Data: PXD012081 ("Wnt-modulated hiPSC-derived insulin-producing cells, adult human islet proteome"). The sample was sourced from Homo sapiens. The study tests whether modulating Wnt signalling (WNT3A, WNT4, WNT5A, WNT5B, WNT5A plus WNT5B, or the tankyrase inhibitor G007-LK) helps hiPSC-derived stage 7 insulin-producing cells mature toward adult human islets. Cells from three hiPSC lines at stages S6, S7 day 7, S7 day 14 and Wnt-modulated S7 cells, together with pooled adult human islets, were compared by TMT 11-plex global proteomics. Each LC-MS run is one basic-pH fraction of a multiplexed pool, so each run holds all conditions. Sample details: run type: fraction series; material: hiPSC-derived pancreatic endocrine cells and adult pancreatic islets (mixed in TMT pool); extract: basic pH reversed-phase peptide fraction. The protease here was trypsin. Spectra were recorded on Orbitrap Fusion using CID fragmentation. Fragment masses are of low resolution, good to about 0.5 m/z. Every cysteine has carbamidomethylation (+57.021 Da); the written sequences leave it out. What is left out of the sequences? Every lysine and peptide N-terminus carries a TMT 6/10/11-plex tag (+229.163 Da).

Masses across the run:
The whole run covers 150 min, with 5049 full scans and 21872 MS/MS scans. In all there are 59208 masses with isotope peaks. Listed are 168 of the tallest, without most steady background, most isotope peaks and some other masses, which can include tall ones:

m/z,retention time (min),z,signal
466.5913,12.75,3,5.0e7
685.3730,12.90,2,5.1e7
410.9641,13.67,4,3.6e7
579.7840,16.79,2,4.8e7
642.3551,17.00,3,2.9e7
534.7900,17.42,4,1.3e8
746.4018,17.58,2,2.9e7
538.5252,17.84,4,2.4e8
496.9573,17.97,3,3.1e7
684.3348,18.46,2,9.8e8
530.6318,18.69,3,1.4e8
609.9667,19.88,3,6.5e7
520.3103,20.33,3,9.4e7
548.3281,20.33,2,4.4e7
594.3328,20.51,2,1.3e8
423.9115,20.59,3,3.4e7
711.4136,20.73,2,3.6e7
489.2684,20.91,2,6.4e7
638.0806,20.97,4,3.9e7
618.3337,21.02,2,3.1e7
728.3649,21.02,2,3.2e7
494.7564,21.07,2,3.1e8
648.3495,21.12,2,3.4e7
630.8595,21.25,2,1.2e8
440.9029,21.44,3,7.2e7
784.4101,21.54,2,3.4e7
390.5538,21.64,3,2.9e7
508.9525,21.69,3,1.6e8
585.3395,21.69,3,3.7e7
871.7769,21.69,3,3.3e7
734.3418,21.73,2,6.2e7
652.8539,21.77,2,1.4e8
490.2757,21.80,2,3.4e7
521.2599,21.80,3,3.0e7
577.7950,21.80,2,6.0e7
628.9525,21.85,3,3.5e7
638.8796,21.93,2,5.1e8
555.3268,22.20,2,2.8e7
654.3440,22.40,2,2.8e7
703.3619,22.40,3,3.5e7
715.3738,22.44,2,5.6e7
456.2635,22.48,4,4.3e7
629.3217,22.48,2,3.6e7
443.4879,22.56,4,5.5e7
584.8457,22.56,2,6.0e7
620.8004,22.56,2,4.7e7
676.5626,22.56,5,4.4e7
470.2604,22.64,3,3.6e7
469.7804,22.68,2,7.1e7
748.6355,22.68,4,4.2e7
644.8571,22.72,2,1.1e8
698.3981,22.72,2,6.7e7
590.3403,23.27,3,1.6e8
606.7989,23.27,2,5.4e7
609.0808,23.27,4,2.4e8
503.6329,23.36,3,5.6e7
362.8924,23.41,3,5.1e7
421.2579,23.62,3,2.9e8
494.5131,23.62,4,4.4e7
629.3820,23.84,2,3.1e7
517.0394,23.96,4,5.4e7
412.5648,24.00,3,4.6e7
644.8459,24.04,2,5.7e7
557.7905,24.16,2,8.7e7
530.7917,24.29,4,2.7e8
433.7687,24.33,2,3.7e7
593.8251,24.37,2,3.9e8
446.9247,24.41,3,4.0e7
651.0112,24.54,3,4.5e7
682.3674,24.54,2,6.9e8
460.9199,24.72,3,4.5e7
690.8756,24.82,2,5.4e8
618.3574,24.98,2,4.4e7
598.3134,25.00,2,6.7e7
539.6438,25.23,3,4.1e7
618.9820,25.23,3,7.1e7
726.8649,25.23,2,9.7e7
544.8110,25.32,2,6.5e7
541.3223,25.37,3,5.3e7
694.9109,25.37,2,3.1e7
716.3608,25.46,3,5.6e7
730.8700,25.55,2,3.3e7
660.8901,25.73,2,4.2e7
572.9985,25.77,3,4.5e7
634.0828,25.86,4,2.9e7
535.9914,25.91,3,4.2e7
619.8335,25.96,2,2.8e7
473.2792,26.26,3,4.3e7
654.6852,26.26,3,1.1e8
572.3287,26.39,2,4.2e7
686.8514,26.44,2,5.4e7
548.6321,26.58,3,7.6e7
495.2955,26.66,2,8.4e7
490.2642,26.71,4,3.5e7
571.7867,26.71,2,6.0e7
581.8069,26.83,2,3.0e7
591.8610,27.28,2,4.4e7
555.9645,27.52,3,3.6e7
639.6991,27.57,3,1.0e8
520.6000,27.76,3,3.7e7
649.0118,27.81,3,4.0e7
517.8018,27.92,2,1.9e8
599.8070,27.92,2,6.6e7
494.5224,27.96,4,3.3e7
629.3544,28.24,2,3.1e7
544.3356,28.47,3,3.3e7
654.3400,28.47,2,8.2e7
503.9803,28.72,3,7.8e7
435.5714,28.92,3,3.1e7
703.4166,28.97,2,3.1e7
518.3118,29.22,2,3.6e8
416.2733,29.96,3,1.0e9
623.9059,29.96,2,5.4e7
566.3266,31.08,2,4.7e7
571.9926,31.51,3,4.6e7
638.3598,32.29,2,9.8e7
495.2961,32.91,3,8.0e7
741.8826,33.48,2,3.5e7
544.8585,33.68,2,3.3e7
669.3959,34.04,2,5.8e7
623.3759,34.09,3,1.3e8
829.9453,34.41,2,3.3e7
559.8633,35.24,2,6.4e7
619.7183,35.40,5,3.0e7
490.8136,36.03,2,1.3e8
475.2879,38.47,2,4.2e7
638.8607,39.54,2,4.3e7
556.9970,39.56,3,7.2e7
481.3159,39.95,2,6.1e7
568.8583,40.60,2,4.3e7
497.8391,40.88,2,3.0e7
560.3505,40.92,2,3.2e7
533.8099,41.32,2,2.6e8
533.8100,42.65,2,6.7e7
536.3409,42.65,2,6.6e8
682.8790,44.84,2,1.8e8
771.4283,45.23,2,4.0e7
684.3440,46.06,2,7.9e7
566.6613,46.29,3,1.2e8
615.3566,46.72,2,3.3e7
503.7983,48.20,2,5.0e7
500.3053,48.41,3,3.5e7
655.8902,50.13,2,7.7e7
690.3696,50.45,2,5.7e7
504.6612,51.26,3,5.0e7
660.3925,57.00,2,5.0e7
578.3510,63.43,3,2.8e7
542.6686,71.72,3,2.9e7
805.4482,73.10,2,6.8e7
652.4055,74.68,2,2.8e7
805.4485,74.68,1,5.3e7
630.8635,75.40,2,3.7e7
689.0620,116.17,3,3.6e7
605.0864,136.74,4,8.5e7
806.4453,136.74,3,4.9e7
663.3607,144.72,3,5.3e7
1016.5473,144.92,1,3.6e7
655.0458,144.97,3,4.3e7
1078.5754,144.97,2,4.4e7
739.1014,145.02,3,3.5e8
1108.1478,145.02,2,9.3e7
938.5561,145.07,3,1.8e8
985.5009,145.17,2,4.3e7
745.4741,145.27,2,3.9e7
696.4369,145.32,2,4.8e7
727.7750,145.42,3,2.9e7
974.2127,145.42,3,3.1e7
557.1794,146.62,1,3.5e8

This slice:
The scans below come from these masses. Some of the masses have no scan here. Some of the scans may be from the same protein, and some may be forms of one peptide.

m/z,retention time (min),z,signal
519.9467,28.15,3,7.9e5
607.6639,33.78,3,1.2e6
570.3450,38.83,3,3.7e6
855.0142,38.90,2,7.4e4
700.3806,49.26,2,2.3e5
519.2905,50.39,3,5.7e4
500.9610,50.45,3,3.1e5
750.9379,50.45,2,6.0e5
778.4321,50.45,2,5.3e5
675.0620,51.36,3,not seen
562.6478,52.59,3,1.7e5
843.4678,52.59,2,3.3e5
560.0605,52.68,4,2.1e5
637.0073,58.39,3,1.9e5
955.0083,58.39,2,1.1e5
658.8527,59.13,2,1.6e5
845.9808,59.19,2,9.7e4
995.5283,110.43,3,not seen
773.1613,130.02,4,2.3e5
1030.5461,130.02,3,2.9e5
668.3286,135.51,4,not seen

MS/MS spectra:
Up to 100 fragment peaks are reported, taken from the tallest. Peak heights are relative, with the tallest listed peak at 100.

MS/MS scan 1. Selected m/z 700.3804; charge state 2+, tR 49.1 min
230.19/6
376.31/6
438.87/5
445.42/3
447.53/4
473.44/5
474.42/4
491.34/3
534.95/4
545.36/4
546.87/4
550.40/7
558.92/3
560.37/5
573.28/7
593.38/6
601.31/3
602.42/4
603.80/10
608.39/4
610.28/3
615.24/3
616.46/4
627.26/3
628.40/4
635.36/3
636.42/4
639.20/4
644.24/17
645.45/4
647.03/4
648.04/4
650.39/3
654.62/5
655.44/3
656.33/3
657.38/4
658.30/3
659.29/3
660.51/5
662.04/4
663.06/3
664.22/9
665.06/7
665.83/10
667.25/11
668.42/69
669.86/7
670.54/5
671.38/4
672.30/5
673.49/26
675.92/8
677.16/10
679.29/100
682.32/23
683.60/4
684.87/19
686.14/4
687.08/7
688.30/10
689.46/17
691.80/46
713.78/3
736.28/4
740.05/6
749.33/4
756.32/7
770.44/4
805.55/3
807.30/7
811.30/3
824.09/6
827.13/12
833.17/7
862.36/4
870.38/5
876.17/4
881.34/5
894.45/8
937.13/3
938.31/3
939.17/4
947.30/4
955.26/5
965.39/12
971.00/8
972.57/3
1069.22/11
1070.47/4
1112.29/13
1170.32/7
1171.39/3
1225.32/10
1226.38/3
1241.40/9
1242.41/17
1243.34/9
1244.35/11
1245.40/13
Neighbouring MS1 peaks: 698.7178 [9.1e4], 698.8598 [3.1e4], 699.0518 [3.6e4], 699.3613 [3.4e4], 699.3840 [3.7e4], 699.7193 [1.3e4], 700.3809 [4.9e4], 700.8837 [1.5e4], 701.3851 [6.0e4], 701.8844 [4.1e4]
Likeliest peptide: TNQAYSAFLR
Estimated probability: 99%
Fragment assignments: 644.24 -> b(4), 807.30 -> b(5), 827.13 -> y(7), 876.17 -> b(6)-H2O, 947.30 -> b(7)-H2O, 955.26 -> y(8), 965.39 -> b(7), 1069.22 -> y(9), 1112.29 -> b(8), 1225.32 -> b(9), 1226.38 -> b(9) 13C

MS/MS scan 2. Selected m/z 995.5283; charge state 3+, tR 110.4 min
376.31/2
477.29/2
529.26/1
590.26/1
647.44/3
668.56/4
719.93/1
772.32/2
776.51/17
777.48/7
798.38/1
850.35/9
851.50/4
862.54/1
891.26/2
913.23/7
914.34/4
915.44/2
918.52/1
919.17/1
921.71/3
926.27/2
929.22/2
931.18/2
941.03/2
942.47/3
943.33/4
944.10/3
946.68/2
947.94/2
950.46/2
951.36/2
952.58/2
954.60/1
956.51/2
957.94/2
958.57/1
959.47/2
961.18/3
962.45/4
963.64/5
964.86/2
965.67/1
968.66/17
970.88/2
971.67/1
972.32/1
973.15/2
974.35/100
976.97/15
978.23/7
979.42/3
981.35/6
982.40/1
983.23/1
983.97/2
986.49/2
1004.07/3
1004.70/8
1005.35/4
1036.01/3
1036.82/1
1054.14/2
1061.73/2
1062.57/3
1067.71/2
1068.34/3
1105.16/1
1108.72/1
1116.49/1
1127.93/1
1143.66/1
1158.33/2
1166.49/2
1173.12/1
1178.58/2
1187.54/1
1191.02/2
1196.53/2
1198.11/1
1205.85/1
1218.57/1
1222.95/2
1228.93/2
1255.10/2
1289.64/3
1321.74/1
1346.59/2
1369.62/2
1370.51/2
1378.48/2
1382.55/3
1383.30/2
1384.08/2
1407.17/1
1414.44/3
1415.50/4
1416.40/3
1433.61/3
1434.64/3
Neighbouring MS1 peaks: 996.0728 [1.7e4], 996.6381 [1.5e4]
Likeliest peptide: LGEM[+15.9949]WN[+0.9840]NLNDSEKQPYITK
Estimated probability: 80%
Lower-ranked matches: LGEM[+15.9949]WNNLN[+0.9840]DSEKQPYITK 15%
The fragments leave the site open.
Fragment assignments for the first candidate: 776.51 -> y(9)++, 850.35 -> y(5), 851.50 -> y(5) 13C, 976.97 -> b(6), 978.23 -> y(6), 979.42 -> y(6) 13C, 1004.70 -> y(13)++, 1067.71 -> b(14)++

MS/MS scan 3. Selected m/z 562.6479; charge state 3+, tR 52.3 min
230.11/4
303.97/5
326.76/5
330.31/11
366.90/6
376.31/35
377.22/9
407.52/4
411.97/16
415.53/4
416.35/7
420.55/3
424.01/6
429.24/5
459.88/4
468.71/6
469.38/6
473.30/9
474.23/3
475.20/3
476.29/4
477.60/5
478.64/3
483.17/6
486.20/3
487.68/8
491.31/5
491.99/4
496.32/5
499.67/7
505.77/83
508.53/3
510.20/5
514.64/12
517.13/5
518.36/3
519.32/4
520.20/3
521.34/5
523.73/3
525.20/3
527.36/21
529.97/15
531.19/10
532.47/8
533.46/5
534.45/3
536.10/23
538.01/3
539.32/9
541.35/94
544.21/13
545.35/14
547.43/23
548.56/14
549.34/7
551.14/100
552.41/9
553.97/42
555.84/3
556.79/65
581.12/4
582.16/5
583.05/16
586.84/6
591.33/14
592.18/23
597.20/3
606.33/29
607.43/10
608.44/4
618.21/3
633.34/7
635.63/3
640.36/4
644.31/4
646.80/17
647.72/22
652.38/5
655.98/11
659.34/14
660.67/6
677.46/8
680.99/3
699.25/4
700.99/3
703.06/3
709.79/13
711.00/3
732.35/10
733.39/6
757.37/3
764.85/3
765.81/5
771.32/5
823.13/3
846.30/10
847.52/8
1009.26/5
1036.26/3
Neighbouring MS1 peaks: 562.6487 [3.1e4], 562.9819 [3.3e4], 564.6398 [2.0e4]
Likeliest peptide: QQFVNYATEK
Estimated probability: 99%
Fragment assignments: 330.31 -> a(1), 376.31 -> y(1), 377.22 -> y(1) 13C, 411.97 -> y(5)-H2O++, 486.20 -> b(2), 505.77 -> b(6)++, 527.36 -> y(7)++, 556.79 -> precursor-H2O+++, 591.33 -> b(8)++, 606.33 -> y(3), 607.43 -> y(3) 13C, 633.34 -> b(3), 655.98 -> b(9)++ or y(9)-H2O++, 659.34 -> y(4)-H2O, 677.46 -> y(4), 732.35 -> b(4), 733.39 -> b(4) 13C, 846.30 -> b(5)

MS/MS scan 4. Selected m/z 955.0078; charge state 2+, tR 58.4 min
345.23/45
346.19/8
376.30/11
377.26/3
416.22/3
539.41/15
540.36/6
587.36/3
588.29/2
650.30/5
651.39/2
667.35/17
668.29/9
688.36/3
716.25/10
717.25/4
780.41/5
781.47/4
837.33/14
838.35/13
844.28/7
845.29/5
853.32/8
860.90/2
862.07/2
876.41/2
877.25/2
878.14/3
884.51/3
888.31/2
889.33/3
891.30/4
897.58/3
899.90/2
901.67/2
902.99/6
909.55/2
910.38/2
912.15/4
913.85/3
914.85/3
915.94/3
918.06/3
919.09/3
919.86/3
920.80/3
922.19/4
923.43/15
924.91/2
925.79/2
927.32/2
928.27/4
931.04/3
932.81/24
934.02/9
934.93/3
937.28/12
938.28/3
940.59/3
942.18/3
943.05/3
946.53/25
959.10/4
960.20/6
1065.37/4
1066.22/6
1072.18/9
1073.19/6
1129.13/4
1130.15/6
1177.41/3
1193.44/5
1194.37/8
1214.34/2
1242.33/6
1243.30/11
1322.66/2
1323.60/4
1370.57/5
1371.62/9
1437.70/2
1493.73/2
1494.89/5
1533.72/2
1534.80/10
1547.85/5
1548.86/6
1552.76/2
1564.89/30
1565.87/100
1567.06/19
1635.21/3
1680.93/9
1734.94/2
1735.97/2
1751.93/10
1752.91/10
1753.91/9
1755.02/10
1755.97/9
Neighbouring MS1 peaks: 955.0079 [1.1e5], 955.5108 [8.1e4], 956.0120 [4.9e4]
Likeliest peptide: N[+0.9840]AGNEQDLGIQYK
Estimated probability: 98%
Fragment assignments: 345.23 -> b(1), 376.30 -> y(1), 377.26 -> y(1) 13C, 416.22 -> b(2), 539.41 -> y(2), 540.36 -> y(2) 13C, 587.36 -> b(4), 650.30 -> y(3)-NH3, 651.39 -> y(3)-NH3 13C, 667.35 -> y(3), 668.29 -> y(3) 13C, 688.36 -> a(5), 716.25 -> b(5), 717.25 -> b(5) 13C, 780.41 -> y(4), 837.33 -> y(5), 844.28 -> b(6), 845.29 -> b(6) 13C, 1322.66 -> y(9), 1370.57 -> b(11), 1493.73 -> y(11), 1533.72 -> b(12), 1547.85 -> y(12)-NH3, 1564.89 -> y(12)

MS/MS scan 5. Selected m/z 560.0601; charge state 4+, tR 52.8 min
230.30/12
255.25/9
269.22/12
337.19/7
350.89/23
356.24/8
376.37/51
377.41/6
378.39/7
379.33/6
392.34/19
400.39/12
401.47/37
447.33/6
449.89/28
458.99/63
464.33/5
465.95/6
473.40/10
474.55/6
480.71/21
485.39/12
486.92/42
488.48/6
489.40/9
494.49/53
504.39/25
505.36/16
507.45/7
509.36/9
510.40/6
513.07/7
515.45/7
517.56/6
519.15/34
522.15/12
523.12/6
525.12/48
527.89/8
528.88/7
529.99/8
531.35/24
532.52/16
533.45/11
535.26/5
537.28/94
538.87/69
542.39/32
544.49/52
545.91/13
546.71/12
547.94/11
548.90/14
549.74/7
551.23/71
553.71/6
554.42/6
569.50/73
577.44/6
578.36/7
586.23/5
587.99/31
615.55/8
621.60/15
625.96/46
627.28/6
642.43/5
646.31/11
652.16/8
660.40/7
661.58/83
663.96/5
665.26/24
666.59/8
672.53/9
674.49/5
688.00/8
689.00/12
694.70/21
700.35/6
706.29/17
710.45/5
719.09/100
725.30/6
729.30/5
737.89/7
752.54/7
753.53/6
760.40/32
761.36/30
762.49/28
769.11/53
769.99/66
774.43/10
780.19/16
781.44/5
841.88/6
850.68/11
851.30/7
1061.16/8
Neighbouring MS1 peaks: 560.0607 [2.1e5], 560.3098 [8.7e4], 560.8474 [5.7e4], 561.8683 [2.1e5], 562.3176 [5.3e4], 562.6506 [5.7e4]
Likeliest peptide: LGHYTDAIKDCEK
Estimated probability: 99%
Fragment assignments: 269.22 -> b(3)++, 350.89 -> b(4)++, 376.37 -> y(1), 377.41 -> y(1) 13C, 400.39 -> b(2), 401.47 -> b(5)++, 449.89 -> b(6)-H2O++, 458.99 -> b(6)++, 485.39 -> b(7)-H2O++, 486.92 -> b(9)+++, 494.49 -> b(7)++, 509.36 -> a(3), 525.12 -> b(10)+++, 537.28 -> b(3), 551.23 -> b(8)++, 569.50 -> y(5)++, 621.60 -> b(12)+++, 625.96 -> y(6)++, 661.58 -> y(7)++, 665.26 -> y(3), 700.35 -> b(4), 719.09 -> y(8)++, 780.19 -> y(4)

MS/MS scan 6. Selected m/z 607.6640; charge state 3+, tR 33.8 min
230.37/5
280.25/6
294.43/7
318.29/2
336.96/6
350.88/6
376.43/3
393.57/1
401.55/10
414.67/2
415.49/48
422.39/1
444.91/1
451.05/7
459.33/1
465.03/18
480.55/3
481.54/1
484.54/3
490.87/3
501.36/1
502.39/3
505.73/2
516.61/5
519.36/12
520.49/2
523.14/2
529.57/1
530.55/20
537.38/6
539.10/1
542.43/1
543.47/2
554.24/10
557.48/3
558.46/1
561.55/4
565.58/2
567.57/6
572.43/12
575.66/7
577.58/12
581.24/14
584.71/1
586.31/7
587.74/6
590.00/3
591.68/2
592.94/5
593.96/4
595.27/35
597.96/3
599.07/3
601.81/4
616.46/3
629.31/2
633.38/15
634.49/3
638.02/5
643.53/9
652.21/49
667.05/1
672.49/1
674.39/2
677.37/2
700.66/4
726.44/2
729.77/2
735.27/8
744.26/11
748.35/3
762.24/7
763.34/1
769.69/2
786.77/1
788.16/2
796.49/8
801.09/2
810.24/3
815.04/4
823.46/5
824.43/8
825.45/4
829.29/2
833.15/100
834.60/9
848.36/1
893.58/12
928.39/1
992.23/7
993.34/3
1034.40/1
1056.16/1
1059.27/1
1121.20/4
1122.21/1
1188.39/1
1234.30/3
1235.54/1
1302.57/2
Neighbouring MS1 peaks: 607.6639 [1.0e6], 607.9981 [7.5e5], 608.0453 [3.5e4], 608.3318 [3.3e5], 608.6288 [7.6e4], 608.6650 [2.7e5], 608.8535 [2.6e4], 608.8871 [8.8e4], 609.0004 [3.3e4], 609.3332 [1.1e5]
Likeliest peptide: KIEVMENPSCR
Estimated probability: 99%
Fragment assignments: 318.29 -> y(2)-NH3, 350.88 -> b(2)++, 415.49 -> b(3)++, 465.03 -> b(4)++, 519.36 -> y(4), 520.49 -> y(4) 13C, 530.55 -> b(5)++, 561.55 -> y(9)++, 595.27 -> b(6)++, 633.38 -> y(5), 634.49 -> y(5) 13C, 652.21 -> b(7)++, 744.26 -> b(9)++, 824.43 -> b(10)++, 893.58 -> y(7)

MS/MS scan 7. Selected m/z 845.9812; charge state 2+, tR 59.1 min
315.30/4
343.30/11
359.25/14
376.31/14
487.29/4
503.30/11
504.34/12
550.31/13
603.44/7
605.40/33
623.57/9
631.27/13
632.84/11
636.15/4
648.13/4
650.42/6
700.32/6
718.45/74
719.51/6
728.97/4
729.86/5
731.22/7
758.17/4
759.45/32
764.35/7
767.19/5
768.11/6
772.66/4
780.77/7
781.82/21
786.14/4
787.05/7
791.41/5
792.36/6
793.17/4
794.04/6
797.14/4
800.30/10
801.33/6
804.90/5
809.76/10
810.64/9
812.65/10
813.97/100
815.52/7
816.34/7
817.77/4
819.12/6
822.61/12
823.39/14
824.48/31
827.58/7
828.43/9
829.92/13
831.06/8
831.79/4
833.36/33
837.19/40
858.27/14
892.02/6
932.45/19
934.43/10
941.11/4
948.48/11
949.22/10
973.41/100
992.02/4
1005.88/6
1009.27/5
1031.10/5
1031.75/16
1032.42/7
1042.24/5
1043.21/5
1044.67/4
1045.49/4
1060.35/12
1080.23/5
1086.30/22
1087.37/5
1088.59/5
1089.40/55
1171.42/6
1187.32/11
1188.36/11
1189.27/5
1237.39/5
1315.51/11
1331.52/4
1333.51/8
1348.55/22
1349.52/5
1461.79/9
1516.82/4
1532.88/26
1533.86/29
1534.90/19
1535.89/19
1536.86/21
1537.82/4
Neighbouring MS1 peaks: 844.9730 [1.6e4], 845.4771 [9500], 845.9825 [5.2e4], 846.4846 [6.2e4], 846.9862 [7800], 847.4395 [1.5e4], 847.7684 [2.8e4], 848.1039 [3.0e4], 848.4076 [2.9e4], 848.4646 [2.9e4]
Likeliest peptide: LCQQVDITQK
Estimated probability: 99%
Fragment assignments: 315.30 -> a(1), 343.30 -> b(1), 359.25 -> y(1)-NH3, 376.31 -> y(1), 487.29 -> y(2)-NH3, 503.30 -> b(2), 504.34 -> y(2), 605.40 -> y(3), 631.27 -> b(3), 700.32 -> y(4)-H2O, 718.45 -> y(4), 719.51 -> y(4) 13C, 731.22 -> a(4), 759.45 -> b(4), 815.52 -> y(5)-H2O, 816.34 -> y(5)-NH3, 833.36 -> y(5), 837.19 -> precursor-H2O++, 858.27 -> b(5), 932.45 -> y(6), 973.41 -> b(6), 1060.35 -> y(7), 1086.30 -> b(7), 1087.37 -> b(7) 13C, 1187.32 -> b(8), 1315.51 -> b(9), 1331.52 -> y(9)-NH3, 1348.55 -> y(9), 1349.52 -> y(9) 13C

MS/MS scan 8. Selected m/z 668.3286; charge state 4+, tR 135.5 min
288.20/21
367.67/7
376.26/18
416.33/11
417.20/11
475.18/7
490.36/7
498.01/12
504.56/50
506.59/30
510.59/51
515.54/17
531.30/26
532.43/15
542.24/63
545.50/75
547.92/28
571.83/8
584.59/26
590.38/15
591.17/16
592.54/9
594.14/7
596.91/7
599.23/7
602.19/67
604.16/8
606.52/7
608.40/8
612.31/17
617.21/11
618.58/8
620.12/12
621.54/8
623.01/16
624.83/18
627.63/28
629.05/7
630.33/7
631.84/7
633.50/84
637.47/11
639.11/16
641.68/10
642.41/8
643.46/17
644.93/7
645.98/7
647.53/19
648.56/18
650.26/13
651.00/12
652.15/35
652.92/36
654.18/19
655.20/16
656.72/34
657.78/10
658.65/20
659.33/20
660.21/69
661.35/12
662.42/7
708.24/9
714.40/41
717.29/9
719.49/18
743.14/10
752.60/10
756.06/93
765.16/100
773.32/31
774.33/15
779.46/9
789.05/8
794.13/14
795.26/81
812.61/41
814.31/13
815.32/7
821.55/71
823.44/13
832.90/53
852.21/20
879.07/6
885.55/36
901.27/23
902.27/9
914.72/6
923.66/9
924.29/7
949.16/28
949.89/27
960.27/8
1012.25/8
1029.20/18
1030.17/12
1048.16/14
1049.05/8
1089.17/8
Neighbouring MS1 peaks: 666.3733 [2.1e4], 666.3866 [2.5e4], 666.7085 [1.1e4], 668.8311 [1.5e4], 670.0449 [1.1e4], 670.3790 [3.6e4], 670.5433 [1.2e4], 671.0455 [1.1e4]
Likeliest peptide: HNHDLSSYQ[+0.9840]DTIQQLENELR
Estimated probability: 55%
Lower-ranked matches: HN[+0.9840]HDLSSYQDTIQQLENELR 35%
The fragments leave the site open.
Fragment assignments for the first candidate: 288.20 -> y(2), 417.20 -> y(3), 510.59 -> b(7)++ or b(11)+++, 531.30 -> y(4), 633.50 -> b(14)+++, 656.72 -> b(9)++, 660.21 -> y(5), 661.35 -> y(5) 13C, 714.40 -> b(10)++, 765.16 -> b(11)++, 773.32 -> y(6), 774.33 -> y(6) 13C, 795.26 -> b(18)+++, 821.55 -> b(12)++, 832.90 -> b(19)+++, 885.55 -> b(13)++, 901.27 -> y(7), 902.27 -> y(7) 13C

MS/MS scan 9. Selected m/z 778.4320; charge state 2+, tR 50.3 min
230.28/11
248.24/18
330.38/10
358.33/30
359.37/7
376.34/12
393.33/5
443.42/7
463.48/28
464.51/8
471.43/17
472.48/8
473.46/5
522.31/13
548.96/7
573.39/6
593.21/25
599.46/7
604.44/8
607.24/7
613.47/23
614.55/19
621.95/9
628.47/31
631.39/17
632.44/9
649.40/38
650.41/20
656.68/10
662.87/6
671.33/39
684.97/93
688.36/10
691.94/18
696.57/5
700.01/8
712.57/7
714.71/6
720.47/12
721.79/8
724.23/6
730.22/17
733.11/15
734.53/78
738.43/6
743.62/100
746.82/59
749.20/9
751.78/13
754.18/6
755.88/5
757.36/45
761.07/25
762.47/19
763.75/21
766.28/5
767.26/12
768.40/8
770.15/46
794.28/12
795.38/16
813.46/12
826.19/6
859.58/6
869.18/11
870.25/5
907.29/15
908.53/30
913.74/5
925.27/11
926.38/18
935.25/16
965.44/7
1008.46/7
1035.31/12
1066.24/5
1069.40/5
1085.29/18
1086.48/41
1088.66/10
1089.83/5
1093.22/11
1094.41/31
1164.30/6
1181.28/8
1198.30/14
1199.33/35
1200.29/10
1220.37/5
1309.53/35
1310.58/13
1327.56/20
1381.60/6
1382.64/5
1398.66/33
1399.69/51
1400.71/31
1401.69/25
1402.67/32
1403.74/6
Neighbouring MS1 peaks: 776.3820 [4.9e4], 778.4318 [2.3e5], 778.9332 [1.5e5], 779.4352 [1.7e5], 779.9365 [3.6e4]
Likeliest peptide: QICYLGESK
Estimated probability: 99%
Fragment assignments: 330.38 -> a(1), 358.33 -> b(1), 376.34 -> y(1), 443.42 -> a(2), 463.48 -> y(2), 464.51 -> y(2) 13C, 471.43 -> b(2), 613.47 -> b(3)-H2O, 631.39 -> b(3), 632.44 -> b(3) 13C, 649.40 -> y(4), 650.41 -> y(4) 13C, 762.47 -> y(5)

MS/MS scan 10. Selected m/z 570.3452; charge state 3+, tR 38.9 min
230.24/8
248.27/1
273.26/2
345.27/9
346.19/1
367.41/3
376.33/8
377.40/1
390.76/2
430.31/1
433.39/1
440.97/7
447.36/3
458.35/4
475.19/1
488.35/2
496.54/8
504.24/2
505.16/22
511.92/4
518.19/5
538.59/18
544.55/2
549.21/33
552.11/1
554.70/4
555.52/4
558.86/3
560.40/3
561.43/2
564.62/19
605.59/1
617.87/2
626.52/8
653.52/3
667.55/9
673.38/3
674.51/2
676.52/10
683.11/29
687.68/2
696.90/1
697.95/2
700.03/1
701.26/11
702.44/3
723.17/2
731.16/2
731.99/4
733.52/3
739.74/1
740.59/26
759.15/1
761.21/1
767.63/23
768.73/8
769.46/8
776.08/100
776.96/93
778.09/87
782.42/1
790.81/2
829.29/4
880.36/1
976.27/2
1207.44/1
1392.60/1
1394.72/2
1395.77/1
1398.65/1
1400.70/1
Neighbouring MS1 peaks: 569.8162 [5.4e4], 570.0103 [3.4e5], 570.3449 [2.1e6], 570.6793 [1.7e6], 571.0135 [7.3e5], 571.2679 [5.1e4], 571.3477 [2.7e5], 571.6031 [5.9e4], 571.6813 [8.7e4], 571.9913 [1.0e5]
Likeliest peptide: DLNEQFKK
Estimated probability: 99%
Fragment assignments: 345.27 -> b(1), 367.41 -> y(2)++, 376.33 -> y(1), 377.40 -> y(1) 13C, 440.97 -> y(3)++, 458.35 -> b(2), 496.54 -> y(4)-NH3++, 505.16 -> y(4)++, 544.55 -> a(3), 560.40 -> y(5)-H2O++, 564.62 -> precursor-H2O+++, 626.52 -> y(6)++, 667.55 -> b(7)++, 683.11 -> y(7)++, 701.26 -> b(4), 702.44 -> b(4) 13C, 733.52 -> y(2), 829.29 -> b(5)

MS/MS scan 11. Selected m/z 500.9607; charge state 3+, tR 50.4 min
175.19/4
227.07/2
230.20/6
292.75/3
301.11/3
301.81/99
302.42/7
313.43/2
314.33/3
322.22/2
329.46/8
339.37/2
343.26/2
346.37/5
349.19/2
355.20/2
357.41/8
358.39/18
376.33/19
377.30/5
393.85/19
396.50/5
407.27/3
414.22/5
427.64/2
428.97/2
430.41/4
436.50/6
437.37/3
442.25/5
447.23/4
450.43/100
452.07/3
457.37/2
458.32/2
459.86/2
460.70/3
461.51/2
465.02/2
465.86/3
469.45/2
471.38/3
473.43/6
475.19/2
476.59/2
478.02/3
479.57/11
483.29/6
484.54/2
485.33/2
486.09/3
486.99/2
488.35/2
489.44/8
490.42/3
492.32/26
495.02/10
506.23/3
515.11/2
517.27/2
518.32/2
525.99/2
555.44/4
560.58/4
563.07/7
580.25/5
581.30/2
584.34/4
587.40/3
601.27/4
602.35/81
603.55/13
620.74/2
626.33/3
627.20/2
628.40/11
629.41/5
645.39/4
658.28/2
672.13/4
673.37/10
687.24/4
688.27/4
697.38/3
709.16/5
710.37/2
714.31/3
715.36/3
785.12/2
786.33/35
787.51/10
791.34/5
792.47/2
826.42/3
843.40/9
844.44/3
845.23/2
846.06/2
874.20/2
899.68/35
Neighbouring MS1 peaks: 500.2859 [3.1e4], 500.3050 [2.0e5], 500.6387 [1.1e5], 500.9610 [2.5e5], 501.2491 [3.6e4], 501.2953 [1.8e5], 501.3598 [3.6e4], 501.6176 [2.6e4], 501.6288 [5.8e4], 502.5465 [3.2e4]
Likeliest peptide: EVEAQLPEK
Estimated probability: 99%
Fragment assignments: 301.81 -> y(3)++, 329.46 -> b(4)++, 358.39 -> y(4)++, 376.33 -> y(1), 377.30 -> y(1) 13C, 393.85 -> b(5)++, 450.43 -> b(6)++, 458.32 -> b(2), 495.02 -> precursor-H2O+++, 587.40 -> b(3), 602.35 -> y(3), 658.28 -> b(4), 715.36 -> y(4), 786.33 -> b(5), 787.51 -> b(5) 13C, 843.40 -> y(5), 844.44 -> y(5) 13C, 899.68 -> b(6)

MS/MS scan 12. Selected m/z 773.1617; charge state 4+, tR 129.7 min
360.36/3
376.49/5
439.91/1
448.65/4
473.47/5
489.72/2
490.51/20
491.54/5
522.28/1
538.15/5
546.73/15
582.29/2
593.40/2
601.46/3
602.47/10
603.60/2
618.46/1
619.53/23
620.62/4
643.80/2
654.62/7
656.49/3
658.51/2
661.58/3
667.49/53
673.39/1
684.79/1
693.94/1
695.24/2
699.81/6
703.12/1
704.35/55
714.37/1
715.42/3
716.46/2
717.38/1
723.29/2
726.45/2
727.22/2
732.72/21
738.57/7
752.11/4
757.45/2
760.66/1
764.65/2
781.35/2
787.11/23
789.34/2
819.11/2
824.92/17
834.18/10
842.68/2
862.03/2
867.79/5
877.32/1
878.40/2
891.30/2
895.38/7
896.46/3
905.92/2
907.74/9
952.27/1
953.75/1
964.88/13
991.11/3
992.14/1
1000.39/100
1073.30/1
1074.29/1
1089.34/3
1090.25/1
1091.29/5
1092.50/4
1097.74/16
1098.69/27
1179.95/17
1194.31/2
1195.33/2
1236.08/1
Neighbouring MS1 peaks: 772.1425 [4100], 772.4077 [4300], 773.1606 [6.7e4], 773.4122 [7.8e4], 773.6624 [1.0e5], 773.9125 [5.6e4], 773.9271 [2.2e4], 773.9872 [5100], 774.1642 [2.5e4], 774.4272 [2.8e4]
Likeliest peptide: CTTDENKVPYFNAPVYLENK
Estimated probability: 99%
Fragment assignments: 376.49 -> y(1), 448.65 -> y(5)++, 490.51 -> y(2), 546.73 -> y(7)++, 601.46 -> y(3)-H2O, 602.47 -> y(3)-NH3, 603.60 -> y(3)-NH3 13C, 619.53 -> y(3), 620.62 -> y(3) 13C, 654.62 -> b(7)++, 704.35 -> b(8)++, 732.72 -> y(4), 842.68 -> y(12)++, 907.74 -> b(11)++, 964.88 -> b(12)++, 1000.39 -> b(13)++, 1179.95 -> b(16)++

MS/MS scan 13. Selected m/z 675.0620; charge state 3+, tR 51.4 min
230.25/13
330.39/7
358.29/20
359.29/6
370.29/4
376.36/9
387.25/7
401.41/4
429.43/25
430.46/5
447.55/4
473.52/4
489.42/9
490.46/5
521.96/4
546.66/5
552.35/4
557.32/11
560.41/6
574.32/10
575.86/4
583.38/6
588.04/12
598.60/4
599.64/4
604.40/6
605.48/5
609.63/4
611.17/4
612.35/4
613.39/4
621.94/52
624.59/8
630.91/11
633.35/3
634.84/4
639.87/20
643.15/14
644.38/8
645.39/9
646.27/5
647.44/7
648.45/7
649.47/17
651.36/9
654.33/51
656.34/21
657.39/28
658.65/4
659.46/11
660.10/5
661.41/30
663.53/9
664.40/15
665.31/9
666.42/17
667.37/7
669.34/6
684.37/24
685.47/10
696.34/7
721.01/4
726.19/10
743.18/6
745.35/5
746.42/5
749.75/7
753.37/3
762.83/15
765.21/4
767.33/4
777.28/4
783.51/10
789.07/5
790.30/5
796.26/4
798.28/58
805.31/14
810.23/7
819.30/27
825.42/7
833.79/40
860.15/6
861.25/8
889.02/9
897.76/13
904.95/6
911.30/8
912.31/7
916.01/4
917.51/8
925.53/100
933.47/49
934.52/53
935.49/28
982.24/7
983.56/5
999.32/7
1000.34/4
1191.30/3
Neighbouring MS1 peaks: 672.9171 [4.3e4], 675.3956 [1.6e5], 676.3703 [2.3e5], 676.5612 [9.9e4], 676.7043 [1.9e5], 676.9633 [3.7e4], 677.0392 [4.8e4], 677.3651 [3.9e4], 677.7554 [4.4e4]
Likeliest peptide: QAPGLSQAKPSLPDR
Estimated probability: 99%
Fragment assignments: 358.29 -> b(1), 359.29 -> b(1) 13C, 387.25 -> y(3), 401.41 -> a(2), 429.43 -> b(2), 430.46 -> b(2) 13C, 557.32 -> y(8)++, 583.38 -> b(4), 661.41 -> b(9)-H2O++, 664.40 -> y(10)++, 666.42 -> y(6)-H2O, 684.37 -> y(6), 685.47 -> y(6) 13C, 696.34 -> b(5), 721.01 -> y(11)++, 762.83 -> b(11)++, 783.51 -> b(6), 798.28 -> y(13)++, 819.30 -> b(12)++, 833.79 -> y(14)++, 925.53 -> b(14)++

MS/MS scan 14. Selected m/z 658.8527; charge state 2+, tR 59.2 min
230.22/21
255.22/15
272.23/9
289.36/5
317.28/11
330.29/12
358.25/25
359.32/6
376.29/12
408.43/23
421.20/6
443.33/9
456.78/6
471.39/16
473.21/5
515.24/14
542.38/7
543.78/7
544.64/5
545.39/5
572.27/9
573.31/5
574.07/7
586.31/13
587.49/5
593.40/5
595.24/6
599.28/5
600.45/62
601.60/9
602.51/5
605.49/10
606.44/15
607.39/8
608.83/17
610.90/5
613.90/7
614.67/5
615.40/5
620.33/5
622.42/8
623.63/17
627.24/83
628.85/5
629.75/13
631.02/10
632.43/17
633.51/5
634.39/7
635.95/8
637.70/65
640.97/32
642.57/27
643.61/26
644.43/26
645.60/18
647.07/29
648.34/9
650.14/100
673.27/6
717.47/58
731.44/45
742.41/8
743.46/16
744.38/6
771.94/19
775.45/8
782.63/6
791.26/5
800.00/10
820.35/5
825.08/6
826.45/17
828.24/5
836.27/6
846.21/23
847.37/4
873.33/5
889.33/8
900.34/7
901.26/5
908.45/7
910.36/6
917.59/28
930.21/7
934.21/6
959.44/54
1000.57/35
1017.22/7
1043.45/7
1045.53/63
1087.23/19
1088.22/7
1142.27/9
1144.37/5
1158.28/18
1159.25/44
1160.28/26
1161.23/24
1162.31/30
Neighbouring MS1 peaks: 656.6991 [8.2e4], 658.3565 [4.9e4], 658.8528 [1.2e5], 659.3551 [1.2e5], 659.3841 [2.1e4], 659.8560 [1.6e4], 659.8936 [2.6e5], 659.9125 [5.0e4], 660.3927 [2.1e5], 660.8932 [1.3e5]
Likeliest peptide: QLEMWQPR
Estimated probability: 99%
Fragment assignments: 255.22 -> y(2)-NH3, 272.23 -> y(2), 330.29 -> a(1), 358.25 -> b(1), 443.33 -> a(2), 471.39 -> b(2), 572.27 -> a(3), 586.31 -> y(4), 587.49 -> y(4) 13C, 600.45 -> b(3), 601.60 -> b(3) 13C, 650.14 -> precursor-H2O++, 717.47 -> y(5), 731.44 -> b(4), 846.21 -> y(6), 847.37 -> y(6) 13C, 917.59 -> b(5), 959.44 -> y(7), 1045.53 -> b(6)

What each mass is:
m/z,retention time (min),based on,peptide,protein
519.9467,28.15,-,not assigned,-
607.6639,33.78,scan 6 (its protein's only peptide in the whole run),KIEVMENPSCR,ARID2 (rests on one peptide)
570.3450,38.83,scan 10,DLNEQFKK,CUL1
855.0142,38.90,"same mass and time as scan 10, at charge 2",DLNEQFKK,CUL1
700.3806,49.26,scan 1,TNQAYSAFLR,PITPNM1
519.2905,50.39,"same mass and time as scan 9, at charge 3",QICYLGESK,XPO4
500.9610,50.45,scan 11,EVEAQLPEK,SMARCA4
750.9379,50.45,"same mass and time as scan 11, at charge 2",EVEAQLPEK,SMARCA4
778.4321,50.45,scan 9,QICYLGESK,XPO4
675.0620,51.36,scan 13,QAPGLSQAKPSLPDR,SUGP2
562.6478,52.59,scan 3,QQFVNYATEK,MFN1
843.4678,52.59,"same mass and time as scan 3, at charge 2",QQFVNYATEK,MFN1
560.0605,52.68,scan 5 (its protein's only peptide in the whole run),LGHYTDAIKDCEK,SGTB (rests on one peptide)
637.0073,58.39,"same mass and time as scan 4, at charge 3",N[+0.9840]AGNEQDLGIQYK,CTNNA1
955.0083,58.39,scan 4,N[+0.9840]AGNEQDLGIQYK,CTNNA1
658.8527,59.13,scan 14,QLEMWQPR,MDN1
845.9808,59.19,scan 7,LCQQVDITQK,MFN1
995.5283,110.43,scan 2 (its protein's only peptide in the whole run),LGEM[+15.9949]WN[+0.9840]NLNDSEKQPYITK (site uncertain),HMGB3 (rests on one peptide)
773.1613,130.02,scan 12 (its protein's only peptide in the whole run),CTTDENKVPYFNAPVYLENK,GAR1 (rests on one peptide)
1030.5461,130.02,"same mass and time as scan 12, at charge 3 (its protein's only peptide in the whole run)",CTTDENKVPYFNAPVYLENK,GAR1 (rests on one peptide)
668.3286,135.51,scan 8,HNHDLSSYQ[+0.9840]DTIQQLENELR (site uncertain),NEFM

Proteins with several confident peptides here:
- Scans 3 and 7: 2 peptides of Mitofusin-1 (MFN1, Q8IWA4). These scans cover residues 644-653 and 680-689 of its 741 residues.